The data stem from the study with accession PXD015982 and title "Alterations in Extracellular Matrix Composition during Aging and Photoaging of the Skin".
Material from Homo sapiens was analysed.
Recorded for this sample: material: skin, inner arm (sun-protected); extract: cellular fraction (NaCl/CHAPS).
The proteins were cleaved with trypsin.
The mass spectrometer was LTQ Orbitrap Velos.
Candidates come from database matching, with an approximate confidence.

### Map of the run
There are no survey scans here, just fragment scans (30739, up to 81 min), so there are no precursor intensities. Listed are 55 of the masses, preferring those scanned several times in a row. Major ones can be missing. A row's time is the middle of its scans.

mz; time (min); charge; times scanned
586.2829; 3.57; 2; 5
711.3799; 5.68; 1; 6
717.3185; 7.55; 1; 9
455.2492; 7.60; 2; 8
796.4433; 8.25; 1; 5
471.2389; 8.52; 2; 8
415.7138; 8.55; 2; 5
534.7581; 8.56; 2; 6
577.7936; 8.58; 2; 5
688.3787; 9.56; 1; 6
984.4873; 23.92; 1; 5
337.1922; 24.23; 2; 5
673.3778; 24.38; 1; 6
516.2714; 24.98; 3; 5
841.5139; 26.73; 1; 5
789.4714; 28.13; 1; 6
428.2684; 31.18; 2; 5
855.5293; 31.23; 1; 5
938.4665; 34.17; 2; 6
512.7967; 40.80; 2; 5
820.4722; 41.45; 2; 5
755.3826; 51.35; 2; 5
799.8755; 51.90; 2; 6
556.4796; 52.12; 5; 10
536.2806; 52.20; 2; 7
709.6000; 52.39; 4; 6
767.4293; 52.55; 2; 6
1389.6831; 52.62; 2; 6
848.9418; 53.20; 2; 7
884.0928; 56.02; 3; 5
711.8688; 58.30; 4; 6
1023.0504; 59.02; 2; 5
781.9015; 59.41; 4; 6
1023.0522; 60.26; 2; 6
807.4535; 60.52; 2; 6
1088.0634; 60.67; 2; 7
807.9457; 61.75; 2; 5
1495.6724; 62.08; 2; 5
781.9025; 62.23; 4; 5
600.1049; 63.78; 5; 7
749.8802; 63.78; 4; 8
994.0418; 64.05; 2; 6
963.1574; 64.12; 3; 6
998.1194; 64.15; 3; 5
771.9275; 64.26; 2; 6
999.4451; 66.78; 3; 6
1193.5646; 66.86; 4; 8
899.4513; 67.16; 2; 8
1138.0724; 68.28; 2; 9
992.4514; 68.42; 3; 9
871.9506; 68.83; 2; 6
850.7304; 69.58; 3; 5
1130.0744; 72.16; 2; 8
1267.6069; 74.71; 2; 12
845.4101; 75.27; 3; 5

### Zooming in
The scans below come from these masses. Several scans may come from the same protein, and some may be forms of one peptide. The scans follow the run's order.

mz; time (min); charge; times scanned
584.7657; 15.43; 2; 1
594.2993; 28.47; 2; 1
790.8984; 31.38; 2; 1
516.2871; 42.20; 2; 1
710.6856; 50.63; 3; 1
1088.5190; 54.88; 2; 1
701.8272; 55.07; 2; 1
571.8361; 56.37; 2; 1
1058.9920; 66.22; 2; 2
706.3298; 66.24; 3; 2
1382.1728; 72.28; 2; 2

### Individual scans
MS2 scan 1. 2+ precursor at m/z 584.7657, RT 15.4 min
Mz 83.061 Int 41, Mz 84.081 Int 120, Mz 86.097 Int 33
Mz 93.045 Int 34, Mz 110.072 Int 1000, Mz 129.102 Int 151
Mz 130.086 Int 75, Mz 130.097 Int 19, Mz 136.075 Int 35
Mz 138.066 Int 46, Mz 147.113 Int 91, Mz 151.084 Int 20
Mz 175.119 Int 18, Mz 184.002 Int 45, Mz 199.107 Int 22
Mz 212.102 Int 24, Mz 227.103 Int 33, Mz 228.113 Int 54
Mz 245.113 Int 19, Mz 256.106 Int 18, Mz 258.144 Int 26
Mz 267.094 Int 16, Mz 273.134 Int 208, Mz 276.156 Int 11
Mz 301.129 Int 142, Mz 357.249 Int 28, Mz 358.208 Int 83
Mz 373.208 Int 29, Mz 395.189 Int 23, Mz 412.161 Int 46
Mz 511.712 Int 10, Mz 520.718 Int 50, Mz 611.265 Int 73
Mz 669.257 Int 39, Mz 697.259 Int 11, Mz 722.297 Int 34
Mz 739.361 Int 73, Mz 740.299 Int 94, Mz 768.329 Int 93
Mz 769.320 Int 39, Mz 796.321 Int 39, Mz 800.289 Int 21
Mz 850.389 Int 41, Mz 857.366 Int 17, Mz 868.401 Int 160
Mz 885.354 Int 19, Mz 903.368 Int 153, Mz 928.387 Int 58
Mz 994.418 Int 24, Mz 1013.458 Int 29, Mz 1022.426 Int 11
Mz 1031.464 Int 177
Peak annotations: y1+ 147.11; y2+ 276.16; y3+ 373.21; y8+ 868.40; y9+ 1031.46; b2+ 301.13; b6+ 697.26; b7+ 796.32; b9+ 1022.43; b9++ 511.71; y1-H2O+ 129.10; y1-NH3+ 130.09; y2-H2O+ 258.14; y8-H2O+ 850.39; y9-H2O+ 1013.46; a2+ 273.13; a6+ 669.26; a7+ 768.33; a9+ 994.42; PE-CO internal 199.11; PE internal 227.10; imm. K-NH3 84.08; imm. H 110.07; imm. Y 136.08
Plausible peptides:
  HYEGSTVPEK, carrying a sodium ion in place of a proton (+21.982 Da) at an undetermined site (confidence 0.90)

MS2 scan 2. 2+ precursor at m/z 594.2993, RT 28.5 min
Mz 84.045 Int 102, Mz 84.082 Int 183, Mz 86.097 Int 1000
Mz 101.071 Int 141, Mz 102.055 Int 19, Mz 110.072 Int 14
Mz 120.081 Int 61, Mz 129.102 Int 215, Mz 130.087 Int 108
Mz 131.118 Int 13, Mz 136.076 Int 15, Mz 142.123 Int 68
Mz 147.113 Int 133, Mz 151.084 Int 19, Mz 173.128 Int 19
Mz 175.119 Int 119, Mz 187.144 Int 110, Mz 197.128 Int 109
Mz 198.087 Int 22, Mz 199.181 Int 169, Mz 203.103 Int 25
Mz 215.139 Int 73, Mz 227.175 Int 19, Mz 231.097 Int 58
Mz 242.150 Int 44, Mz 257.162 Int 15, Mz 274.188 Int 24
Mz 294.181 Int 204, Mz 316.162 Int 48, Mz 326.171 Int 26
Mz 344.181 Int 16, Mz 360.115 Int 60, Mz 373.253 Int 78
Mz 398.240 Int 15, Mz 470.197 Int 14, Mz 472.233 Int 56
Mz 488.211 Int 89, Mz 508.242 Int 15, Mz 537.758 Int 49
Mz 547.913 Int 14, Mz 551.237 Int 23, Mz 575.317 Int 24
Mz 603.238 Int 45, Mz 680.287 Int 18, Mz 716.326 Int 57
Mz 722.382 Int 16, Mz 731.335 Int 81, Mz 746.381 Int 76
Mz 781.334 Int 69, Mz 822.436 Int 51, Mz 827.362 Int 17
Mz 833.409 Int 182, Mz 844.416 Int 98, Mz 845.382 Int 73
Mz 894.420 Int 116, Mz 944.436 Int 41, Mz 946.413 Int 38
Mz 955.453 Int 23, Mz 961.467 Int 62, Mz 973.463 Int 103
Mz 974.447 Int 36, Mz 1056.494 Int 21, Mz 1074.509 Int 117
Peak annotations: y1+ 147.11; y2+ 294.18; y4+ 488.21; y5+ 603.24; y6+ 731.34; y7+ 844.42; y8+ 973.46; y9+ 1074.51; y9++ 537.76; b2+ 215.14; b3+ 344.18; b8+ 894.42; y1-H2O+ 129.10; y1-NH3+ 130.09; y4-H2O+ 470.20; y8-H2O+ 955.45; y9-H2O+ 1056.49; b2-H2O+ 197.13; b3-H2O+ 326.17; a2+ 187.14; TE-CO internal 203.10; TE internal 231.10; imm. E-H2O 84.05; imm. K-NH3 84.08; imm. L/I 86.10; imm. E 102.06; imm. F 120.08
Plausible peptides:
  ITEIKDGDFK with a sodium ion in place of a proton (+21.982 Da); the site is not settled (confidence 0.90)

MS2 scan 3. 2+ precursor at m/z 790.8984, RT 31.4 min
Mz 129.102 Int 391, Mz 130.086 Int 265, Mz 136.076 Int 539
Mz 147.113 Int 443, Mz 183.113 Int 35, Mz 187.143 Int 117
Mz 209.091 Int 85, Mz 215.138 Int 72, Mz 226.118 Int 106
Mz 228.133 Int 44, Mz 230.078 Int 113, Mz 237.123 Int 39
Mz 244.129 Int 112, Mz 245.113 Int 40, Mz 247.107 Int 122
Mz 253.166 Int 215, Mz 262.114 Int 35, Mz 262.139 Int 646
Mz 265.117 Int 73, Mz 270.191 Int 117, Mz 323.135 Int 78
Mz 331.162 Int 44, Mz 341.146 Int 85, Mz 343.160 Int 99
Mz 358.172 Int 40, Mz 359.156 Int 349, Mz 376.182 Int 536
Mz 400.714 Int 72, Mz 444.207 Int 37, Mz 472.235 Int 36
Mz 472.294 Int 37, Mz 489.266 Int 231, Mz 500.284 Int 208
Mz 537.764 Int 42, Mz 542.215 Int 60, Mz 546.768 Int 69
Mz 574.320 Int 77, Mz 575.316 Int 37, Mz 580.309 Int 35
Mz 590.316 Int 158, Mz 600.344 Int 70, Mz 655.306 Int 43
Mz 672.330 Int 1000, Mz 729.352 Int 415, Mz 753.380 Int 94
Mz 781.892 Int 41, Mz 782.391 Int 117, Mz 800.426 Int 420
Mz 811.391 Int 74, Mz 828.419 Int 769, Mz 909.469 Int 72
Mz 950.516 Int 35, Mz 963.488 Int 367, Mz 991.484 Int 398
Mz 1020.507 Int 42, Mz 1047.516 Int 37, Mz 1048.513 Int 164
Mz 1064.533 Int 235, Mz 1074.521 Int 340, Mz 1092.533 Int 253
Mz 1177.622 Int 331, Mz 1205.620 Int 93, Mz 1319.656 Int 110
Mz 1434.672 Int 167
Peak annotations: y1+ 147.11; y2+ 262.14; y3+ 376.18; y4+ 489.27; y5+ 590.32; y6+ 753.38; y8+ 909.47; b2+ 270.19; b4+ 500.28; b6+ 672.33; b7+ 729.35; b8+ 828.42; b9+ 991.48; b10+ 1092.53; b10++ 546.77; b11+ 1205.62; b12+ 1319.66; b13+ 1434.67; y1-H2O+ 129.10; y1-NH3+ 130.09; y2-H2O+ 244.13; y2-NH3+ 245.11; y3-H2O+ 358.17; y3-NH3+ 359.16; y4-NH3+ 472.24; b2-NH3+ 253.17; b6-NH3+ 655.31; b8-NH3+ 811.39; b10-H2O+ 1074.52; b10-H2O++ 537.76; a8+ 800.43; a9+ 963.49; a10+ 1064.53; a11+ 1177.62; prec-H2O++ 781.89; prec-NH3++ 782.39; TL-CO internal 187.14; TL internal 215.14; LN internal 228.13; ND internal 230.08; YT-CO internal 237.12; YT-H2O internal 247.11; YT internal 265.12; LND internal 343.16; TLND internal 444.21; imm. Y 136.08
Plausible peptides:
  LRTEGDGVYTLNDK (confidence 0.99)

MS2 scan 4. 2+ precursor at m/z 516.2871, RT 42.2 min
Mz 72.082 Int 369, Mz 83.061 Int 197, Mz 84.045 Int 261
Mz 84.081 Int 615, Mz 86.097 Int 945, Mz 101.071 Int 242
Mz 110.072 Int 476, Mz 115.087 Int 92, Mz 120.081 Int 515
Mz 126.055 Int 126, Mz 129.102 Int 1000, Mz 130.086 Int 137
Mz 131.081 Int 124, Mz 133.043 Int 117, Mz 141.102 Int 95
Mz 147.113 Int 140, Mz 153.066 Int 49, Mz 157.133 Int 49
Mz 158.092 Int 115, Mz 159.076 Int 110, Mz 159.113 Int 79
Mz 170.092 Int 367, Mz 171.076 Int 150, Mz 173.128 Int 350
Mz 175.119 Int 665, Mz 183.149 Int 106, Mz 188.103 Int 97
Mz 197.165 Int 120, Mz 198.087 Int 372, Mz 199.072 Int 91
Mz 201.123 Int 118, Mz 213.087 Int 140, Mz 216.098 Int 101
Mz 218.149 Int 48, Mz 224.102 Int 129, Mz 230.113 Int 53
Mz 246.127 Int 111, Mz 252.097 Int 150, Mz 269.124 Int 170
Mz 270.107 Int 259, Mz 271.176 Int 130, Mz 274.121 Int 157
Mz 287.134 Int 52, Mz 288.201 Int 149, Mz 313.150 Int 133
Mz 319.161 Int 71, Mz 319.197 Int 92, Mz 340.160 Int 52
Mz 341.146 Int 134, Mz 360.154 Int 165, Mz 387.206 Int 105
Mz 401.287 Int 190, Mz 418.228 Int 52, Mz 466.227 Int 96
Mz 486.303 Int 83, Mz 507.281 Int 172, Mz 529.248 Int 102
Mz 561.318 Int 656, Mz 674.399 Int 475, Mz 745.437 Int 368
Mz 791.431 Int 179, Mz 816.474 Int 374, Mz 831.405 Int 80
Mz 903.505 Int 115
Peak annotations: y1+ 175.12; y2+ 288.20; y3+ 401.29; y4+ 561.32; y5+ 674.40; y6+ 745.44; y7+ 816.47; y8+ 903.51; b2+ 216.10; b3+ 287.13; y1-NH3+ 158.09; y2-NH3+ 271.18; b2-H2O+ 198.09; b2-NH3+ 199.07; b3-H2O+ 269.12; b3-NH3+ 270.11; b4-H2O+ 340.16; b4-NH3+ 341.15; a1+ 101.07; a2+ 188.10; prec-H2O++ 507.28; SA-CO internal 131.08; SA internal 159.08; SAA internal 230.11; LC(cam)-CO internal 246.13; LC(cam) internal 274.12; LC(cam)L internal 387.21; imm. Q-NH3 84.05; imm. L/I 86.10; imm. C(cam) 133.04
Plausible peptides:
  QSAALC(cam)LLR (confidence 0.99)

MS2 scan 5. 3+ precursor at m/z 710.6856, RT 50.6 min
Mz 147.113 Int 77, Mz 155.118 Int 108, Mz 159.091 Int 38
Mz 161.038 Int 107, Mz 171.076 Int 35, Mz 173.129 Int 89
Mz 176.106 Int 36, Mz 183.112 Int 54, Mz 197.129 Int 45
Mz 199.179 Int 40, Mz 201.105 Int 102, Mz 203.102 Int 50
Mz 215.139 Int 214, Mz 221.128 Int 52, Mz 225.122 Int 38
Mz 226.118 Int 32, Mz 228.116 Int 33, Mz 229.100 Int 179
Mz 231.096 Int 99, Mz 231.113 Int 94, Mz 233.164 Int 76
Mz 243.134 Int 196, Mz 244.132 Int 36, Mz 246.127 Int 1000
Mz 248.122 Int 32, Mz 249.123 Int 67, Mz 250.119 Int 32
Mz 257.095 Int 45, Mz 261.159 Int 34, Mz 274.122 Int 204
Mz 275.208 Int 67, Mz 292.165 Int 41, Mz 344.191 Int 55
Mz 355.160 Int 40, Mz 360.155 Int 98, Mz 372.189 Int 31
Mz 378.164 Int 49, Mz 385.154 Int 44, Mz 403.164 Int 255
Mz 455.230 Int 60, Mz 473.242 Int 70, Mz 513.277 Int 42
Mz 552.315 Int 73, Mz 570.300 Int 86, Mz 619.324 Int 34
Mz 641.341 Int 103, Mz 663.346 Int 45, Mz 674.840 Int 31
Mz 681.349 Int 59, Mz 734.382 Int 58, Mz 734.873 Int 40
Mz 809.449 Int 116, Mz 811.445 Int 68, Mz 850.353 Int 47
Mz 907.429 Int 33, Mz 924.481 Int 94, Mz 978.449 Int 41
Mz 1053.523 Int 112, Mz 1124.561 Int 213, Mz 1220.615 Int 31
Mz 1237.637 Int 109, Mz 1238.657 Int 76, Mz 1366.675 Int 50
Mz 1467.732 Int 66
Peak annotations: y1+ 147.11; y2+ 275.21; y4+ 552.32; y5+ 681.35; y6+ 809.45; y7+ 924.48; y8+ 1053.52; y9+ 1124.56; y10+ 1237.64; y10++ 619.32; y11+ 1366.68; y12+ 1467.73; y12++ 734.38; b2+ 274.12; b3+ 403.16; y5-H2O+ 663.35; y10-NH3+ 1220.62; y11-H2O++ 674.84; b3-H2O+ 385.15; a2+ 246.13; TE-CO internal 203.10; LE-CO internal 215.14; FT-CO internal 221.13; LE-H2O internal 225.12; TE internal 231.10; FT-H2O internal 231.11; LF-CO internal 233.16; LE internal 243.13; FT internal 249.12; LF internal 261.16; YK internal 292.17; FTE-H2O internal 360.16; KEN internal 372.19; FTE internal 378.16
Plausible peptides:
  C(cam)LELFTELAEDKENYKK (confidence 0.99)

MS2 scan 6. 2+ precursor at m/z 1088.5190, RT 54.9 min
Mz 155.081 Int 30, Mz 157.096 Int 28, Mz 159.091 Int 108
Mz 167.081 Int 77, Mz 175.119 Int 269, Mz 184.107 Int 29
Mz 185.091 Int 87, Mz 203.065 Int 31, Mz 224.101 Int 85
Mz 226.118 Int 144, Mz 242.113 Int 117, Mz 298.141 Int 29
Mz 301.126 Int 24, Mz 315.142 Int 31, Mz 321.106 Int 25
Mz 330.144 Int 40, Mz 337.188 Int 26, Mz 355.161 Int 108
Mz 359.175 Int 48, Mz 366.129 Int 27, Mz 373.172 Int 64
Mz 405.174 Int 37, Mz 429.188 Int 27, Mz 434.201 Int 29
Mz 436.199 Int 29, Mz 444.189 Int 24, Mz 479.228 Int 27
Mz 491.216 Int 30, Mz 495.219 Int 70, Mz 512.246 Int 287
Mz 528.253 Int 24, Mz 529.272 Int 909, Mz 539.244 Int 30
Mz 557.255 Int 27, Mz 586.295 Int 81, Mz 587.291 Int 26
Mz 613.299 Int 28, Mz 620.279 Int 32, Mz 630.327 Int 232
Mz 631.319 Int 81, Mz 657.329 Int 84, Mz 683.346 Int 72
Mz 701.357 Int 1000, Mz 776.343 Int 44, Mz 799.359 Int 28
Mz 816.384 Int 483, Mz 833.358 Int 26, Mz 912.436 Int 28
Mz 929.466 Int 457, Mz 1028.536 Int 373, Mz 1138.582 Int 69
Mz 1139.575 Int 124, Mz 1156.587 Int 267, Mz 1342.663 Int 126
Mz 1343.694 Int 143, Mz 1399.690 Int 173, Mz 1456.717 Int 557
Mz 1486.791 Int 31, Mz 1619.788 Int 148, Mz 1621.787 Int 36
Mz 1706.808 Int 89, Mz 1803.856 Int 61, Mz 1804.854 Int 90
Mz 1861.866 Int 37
Peak annotations: y1+ 175.12; y4+ 529.27; y6+ 701.36; y7+ 816.38; y8+ 929.47; y9+ 1028.54; y10+ 1156.59; y11+ 1342.66; y12+ 1399.69; y13+ 1456.72; y14+ 1619.79; y15+ 1706.81; y16+ 1803.86; b2+ 203.07; b4+ 373.17; b6+ 557.26; y4-NH3+ 512.25; y5-NH3+ 613.30; y6-H2O+ 683.35; y7-NH3+ 799.36; y8-NH3+ 912.44; y10-H2O+ 1138.58; y10-NH3+ 1139.58; b3-H2O+ 298.14; b4-H2O+ 355.16; b6-H2O+ 539.24; GP internal 155.08; PS-CO internal 157.10; PS-H2O internal 167.08; PS internal 185.09; GPS-H2O internal 224.10; PQ internal 226.12; GPS internal 242.11; GPSY internal 405.17; GGWQ internal 429.19; imm. W 159.09; y16+ isotope 1804.85
Plausible peptides:
  SDLGPSYGGWQVLDATPQER (confidence 0.99)

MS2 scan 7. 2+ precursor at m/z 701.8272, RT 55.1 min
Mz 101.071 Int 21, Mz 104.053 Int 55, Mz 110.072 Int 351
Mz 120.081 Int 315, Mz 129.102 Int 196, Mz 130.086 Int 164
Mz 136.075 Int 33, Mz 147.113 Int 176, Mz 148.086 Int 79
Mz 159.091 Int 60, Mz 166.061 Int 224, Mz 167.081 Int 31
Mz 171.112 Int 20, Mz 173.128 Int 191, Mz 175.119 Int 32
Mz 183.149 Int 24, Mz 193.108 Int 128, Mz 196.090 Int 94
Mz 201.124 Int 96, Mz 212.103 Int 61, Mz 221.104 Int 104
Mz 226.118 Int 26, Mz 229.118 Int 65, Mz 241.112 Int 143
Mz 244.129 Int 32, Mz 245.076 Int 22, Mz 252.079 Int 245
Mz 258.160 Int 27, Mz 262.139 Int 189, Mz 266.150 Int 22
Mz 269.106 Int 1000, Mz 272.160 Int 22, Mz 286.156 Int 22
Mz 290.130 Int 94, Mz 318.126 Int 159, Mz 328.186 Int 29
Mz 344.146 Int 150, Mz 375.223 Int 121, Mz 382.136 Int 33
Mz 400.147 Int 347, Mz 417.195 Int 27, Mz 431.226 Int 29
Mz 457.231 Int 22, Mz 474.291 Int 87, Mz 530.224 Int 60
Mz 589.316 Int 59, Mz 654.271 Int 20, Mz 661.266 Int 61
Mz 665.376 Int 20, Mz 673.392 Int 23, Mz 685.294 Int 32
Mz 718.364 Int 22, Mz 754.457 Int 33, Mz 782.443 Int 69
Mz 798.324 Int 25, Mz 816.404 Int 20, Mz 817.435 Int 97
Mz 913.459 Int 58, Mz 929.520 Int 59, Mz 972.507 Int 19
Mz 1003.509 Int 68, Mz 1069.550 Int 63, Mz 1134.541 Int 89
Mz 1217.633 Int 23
Peak annotations: y1+ 147.11; y2+ 262.14; y3+ 375.22; y4+ 474.29; y5+ 589.32; y6+ 718.36; y7+ 817.44; y8+ 1003.51; y9+ 1134.54; b2+ 269.11; b3+ 400.15; b5+ 685.29; y1-H2O+ 129.10; y1-NH3+ 130.09; y2-H2O+ 244.13; y5-H2O++ 286.16; b3-H2O+ 382.14; a2+ 241.11; VE-CO internal 201.12; VE internal 229.12; ED internal 245.08; MW-CO internal 290.13; MW internal 318.13; DVL internal 328.19; VED internal 344.15; MWV internal 417.20; EDVL internal 457.23; WVED internal 530.22; imm. M 104.05; imm. H 110.07; imm. W 159.09
Plausible peptides:
  MHMWVEDVLDK (confidence 0.99)

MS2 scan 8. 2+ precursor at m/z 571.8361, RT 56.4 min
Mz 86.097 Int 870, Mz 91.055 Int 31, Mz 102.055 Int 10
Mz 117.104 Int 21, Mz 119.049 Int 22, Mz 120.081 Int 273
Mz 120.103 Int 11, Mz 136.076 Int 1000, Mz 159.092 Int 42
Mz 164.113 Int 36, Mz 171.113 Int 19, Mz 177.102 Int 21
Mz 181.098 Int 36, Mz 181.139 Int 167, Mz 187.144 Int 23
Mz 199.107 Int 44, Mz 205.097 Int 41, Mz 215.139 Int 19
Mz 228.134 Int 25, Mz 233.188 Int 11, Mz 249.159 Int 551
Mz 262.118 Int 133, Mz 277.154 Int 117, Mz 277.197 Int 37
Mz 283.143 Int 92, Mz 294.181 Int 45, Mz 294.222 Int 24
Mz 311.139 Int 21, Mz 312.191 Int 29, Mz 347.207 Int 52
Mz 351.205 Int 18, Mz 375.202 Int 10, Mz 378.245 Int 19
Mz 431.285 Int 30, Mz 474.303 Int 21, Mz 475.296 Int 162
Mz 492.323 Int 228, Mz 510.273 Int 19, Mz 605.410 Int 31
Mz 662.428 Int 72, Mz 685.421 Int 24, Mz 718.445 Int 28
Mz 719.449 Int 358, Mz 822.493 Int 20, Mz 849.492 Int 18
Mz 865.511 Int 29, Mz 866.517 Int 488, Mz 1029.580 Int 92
Peak annotations: y1+ 181.14; y2+ 294.22; y4+ 492.32; y5+ 605.41; y6+ 662.43; y7+ 719.45; y8+ 866.52; y9+ 1029.58; b2+ 277.15; y1-NH3+ 164.11; y2-NH3+ 277.20; y3-NH3+ 378.25; y4-NH3+ 475.30; y8-NH3+ 849.49; a2+ 249.16; GL internal 171.11; FG-CO internal 177.10; PT-H2O internal 181.10; TL-CO internal 187.14; PT internal 199.11; FG internal 205.10; TL internal 215.14; GGL internal 228.13; FGG internal 262.12; YF-CO internal 283.14; LPT-H2O internal 294.18; YF internal 311.14; LPT internal 312.19; FGGL internal 375.20; imm. L/I 86.10; imm. F 120.08; imm. Y 136.08
Plausible peptides:
  IYFGGLPTLR(+6) (confidence 0.99)

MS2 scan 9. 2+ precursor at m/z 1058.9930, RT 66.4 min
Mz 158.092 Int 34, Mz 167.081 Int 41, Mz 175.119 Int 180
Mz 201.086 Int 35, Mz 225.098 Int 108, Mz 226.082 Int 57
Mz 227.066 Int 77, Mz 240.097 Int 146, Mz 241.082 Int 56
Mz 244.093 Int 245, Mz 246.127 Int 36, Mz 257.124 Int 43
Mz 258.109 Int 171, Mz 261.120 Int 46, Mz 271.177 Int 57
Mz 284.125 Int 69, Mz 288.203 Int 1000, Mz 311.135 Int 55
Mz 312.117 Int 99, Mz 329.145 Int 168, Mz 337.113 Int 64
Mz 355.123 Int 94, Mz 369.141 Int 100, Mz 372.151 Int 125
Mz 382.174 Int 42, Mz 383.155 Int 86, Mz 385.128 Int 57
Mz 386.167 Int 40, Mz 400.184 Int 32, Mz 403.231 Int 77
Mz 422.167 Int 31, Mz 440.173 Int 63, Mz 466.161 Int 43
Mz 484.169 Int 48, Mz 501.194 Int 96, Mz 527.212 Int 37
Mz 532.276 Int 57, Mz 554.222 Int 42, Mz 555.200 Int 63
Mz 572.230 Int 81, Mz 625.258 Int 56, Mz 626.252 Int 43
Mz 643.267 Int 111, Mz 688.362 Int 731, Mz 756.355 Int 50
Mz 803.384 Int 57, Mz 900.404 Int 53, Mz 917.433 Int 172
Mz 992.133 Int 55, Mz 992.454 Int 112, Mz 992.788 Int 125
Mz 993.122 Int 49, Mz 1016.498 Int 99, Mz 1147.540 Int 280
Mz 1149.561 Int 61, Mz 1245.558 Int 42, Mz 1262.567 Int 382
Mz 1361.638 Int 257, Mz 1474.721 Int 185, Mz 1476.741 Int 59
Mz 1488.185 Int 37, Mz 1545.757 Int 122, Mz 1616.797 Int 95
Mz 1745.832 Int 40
Peak annotations: y1+ 175.12; y2+ 288.20; y3+ 403.23; y4+ 532.28; y6+ 688.36; y7+ 803.38; y8+ 917.43; y9+ 1016.50; y10+ 1147.54; y11+ 1262.57; y12+ 1361.64; y13+ 1474.72; y14+ 1545.76; y15+ 1616.80; y16+ 1745.83; b2+ 244.09; b3+ 372.15; b4+ 501.19; b5+ 572.23; b6+ 643.27; b7+ 756.36; y1-NH3+ 158.09; y2-NH3+ 271.18; y8-NH3+ 900.40; b2-H2O+ 226.08; b2-NH3+ 227.07; b3-NH3+ 355.12; b4-NH3+ 484.17; b5-H2O+ 554.22; b5-NH3+ 555.20; b6-H2O+ 625.26; EA internal 201.09; QE-H2O internal 240.10; QQ internal 257.12; QE internal 258.11; QEA-H2O internal 311.14; QEA internal 329.15; QQE internal 386.17; QEAA internal 400.18
Plausible peptides:
  DQQEAALVDMVNDGVEDLR (confidence 0.99)

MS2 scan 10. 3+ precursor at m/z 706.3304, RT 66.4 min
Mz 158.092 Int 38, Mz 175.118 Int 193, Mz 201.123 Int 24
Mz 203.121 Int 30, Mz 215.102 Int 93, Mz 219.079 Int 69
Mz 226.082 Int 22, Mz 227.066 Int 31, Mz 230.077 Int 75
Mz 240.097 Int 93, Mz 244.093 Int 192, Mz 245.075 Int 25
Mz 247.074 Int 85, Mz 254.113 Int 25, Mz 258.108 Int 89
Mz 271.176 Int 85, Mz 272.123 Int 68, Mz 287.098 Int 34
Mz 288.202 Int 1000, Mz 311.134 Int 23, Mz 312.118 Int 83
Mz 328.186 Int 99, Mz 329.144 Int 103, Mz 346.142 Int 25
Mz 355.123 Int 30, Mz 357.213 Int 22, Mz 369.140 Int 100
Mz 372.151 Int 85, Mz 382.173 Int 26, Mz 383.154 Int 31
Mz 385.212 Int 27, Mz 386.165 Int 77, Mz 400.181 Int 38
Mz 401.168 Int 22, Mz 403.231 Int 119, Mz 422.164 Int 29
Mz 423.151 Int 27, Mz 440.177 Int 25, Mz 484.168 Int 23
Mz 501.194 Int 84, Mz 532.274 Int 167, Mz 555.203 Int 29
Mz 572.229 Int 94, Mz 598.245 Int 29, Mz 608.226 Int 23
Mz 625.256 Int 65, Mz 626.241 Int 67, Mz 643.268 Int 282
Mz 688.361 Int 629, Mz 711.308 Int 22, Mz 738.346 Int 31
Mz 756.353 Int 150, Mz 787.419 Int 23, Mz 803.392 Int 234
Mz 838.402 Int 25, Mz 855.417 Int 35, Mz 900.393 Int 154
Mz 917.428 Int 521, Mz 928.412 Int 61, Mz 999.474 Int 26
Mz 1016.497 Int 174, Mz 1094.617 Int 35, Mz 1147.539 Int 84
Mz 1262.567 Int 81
Same neutral mass as scan 9, in a different charge state and at about the same time. Shared peaks include scan 9's y3+, y4+, y6+, y7+, y8+, y9+, y10+ and y11+.
Peak annotations: y1+ 175.12; y2+ 288.20; y3+ 403.23; y4+ 532.27; y6+ 688.36; y7+ 803.39; y8+ 917.43; y9+ 1016.50; y10+ 1147.54; y11+ 1262.57; b2+ 244.09; b3+ 372.15; b4+ 501.19; b5+ 572.23; b6+ 643.27; b7+ 756.35; b8+ 855.42; y1-NH3+ 158.09; y2-NH3+ 271.18; y9-NH3+ 999.47; b2-H2O+ 226.08; b2-NH3+ 227.07; b3-NH3+ 355.12; b4-NH3+ 484.17; b5-NH3+ 555.20; b6-H2O+ 625.26; b6-NH3+ 626.24; b7-H2O+ 738.35; VD internal 215.10; DM-CO internal 219.08; ND internal 230.08; QE-H2O internal 240.10; ED internal 245.08; DM internal 247.07; EAA-H2O internal 254.11; QE internal 258.11; EAA internal 272.12; NDG internal 287.10; QEA-H2O internal 311.13; LVD internal 328.19; QEA internal 329.14; VDM internal 346.14; QQE internal 386.17; QEAA internal 400.18; DGVE internal 401.17
Plausible peptides:
  DQQEAALVDMVNDGVEDLR (confidence 0.99)

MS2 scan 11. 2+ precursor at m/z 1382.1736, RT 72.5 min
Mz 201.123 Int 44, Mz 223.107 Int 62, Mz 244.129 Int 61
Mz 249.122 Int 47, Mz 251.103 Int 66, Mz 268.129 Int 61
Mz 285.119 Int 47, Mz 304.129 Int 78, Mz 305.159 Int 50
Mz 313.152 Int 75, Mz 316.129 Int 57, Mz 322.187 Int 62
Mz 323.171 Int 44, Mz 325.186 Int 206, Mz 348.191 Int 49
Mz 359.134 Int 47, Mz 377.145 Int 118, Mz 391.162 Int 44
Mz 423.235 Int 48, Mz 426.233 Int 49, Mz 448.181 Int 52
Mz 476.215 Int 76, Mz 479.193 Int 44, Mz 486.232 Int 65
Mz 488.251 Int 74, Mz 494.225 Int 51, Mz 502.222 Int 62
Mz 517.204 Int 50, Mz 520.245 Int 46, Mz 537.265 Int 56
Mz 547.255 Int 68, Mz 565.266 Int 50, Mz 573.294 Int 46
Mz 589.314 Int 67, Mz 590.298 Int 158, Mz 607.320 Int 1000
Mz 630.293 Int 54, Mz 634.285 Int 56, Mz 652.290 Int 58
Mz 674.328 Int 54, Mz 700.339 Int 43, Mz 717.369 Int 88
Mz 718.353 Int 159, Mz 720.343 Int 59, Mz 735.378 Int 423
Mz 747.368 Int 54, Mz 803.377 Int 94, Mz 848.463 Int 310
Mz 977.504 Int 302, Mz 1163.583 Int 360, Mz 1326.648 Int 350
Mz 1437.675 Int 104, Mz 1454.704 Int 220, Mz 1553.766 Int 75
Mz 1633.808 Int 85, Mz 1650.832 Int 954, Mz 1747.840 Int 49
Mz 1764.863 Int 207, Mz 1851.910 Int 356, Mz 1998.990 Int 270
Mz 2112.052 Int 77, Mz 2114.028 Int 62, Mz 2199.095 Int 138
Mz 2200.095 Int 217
Peak annotations: y2+ 322.19; y3+ 423.24; y5+ 607.32; y6+ 735.38; y7+ 848.46; y8+ 977.50; y9+ 1163.58; y10+ 1326.65; y11+ 1454.70; y12+ 1553.77; y13+ 1650.83; y14+ 1764.86; y15+ 1851.91; y17+ 2112.05; y18+ 2199.10; b6+ 565.27; b7+ 652.29; y2-NH3+ 305.16; y5-H2O+ 589.31; y5-NH3+ 590.30; y6-H2O+ 717.37; y6-NH3+ 718.35; y13-NH3+ 1633.81; y14-NH3+ 1747.84; b3-H2O+ 304.13; b4-H2O+ 391.16; b5-H2O+ 448.18; b6-H2O+ 547.26; b7-H2O+ 634.29; b8-H2O+ 747.37; a6+ 537.27; SL internal 201.12; SY-CO internal 223.11; SGV internal 244.13; TF internal 249.12; SY internal 251.10; QPS internal 313.15; WE internal 316.13; PVQ internal 325.19; SLF internal 348.19; IQPS internal 426.23; YWE internal 479.19; PVQY internal 488.25; PVQYW internal 674.33; PVQYWE internal 803.38; y18+ isotope 2200.10
Plausible peptides:
  ASYSGVSLFSNPVQYWEIQPSTFR (confidence 0.99)

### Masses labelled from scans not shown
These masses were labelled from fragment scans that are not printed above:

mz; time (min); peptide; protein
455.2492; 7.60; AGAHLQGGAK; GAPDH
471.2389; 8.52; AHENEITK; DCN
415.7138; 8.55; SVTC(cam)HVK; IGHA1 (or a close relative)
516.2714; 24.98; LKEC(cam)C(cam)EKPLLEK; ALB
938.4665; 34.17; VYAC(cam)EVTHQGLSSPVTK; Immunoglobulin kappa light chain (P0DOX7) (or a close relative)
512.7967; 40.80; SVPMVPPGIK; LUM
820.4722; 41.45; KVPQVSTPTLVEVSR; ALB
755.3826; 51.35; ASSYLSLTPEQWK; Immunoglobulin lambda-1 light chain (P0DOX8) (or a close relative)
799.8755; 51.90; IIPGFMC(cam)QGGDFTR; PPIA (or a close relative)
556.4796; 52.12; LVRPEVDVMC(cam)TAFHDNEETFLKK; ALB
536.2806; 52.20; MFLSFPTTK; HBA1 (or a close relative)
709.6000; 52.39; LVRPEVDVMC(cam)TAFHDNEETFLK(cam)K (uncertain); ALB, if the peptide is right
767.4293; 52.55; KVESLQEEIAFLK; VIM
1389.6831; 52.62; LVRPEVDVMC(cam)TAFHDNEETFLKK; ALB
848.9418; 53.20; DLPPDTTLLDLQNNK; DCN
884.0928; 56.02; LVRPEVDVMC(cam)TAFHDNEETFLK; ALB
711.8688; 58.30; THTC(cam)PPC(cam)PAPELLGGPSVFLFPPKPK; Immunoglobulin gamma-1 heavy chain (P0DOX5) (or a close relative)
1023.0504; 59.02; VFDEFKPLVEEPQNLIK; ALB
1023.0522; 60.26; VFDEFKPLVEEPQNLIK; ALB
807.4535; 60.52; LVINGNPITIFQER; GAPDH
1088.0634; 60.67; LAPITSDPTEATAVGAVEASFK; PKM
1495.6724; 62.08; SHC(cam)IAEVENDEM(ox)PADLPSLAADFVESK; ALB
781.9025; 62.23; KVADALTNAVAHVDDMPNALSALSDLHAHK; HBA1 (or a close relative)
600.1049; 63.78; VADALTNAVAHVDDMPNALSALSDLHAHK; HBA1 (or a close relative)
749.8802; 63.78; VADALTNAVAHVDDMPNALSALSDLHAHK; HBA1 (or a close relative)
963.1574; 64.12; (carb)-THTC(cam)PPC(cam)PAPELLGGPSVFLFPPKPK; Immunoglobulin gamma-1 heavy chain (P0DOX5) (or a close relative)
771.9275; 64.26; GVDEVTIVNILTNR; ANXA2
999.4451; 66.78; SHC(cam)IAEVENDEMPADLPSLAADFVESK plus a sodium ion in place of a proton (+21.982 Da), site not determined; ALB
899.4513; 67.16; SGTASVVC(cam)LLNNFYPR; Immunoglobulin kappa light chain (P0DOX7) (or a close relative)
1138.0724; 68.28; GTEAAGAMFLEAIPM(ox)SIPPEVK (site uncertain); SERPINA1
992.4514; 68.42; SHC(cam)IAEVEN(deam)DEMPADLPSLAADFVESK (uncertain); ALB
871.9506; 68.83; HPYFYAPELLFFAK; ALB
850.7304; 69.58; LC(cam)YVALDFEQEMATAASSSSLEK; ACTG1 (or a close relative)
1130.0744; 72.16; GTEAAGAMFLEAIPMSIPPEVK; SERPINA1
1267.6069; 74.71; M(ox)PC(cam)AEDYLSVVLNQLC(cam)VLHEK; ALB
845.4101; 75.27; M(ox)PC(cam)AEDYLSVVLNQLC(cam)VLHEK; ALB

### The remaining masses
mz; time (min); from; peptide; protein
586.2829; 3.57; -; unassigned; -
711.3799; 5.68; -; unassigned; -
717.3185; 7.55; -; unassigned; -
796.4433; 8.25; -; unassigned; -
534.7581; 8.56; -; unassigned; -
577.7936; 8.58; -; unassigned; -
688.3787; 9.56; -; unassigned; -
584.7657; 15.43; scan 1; HYEGSTVPEK plus a sodium ion in place of a proton (+21.982 Da), site not determined; HP
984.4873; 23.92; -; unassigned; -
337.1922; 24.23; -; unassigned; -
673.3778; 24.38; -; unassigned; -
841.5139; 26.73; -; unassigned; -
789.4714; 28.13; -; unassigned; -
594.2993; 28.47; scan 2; ITEIKDGDFK, carrying a sodium ion in place of a proton (+21.982 Da) at an undetermined site; DCN
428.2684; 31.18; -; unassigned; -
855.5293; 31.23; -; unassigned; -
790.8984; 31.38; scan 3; LRTEGDGVYTLNDK; HP (or a close relative)
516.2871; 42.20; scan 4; QSAALC(cam)LLR; AP2A2 (or a close relative)
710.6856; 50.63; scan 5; C(cam)LELFTELAEDKENYKK; HSP90AA1
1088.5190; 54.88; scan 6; SDLGPSYGGWQVLDATPQER; TGM3
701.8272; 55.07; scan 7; MHMWVEDVLDK; PCYOX1
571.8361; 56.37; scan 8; IYFGGLPTLR(+6); LAMA2
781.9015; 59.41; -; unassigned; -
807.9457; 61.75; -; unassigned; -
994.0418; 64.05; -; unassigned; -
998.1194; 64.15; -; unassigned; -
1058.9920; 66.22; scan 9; DQQEAALVDMVNDGVEDLR; GSTP1
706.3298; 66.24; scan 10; DQQEAALVDMVNDGVEDLR; GSTP1
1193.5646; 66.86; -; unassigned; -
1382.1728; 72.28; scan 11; ASYSGVSLFSNPVQYWEIQPSTFR; DCN

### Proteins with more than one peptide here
- Scans 1 and 3: 2 peptides of Haptoglobin (HP, P00738). These scans cover residues 58-71 and 312-321 of its 406 residues. 1 of the peptides could also come from a close relative.
- Scans 2 and 11: 2 peptides of Decorin (DCN, P07585). These scans cover residues 93-102 and 322-345 of its 359 residues.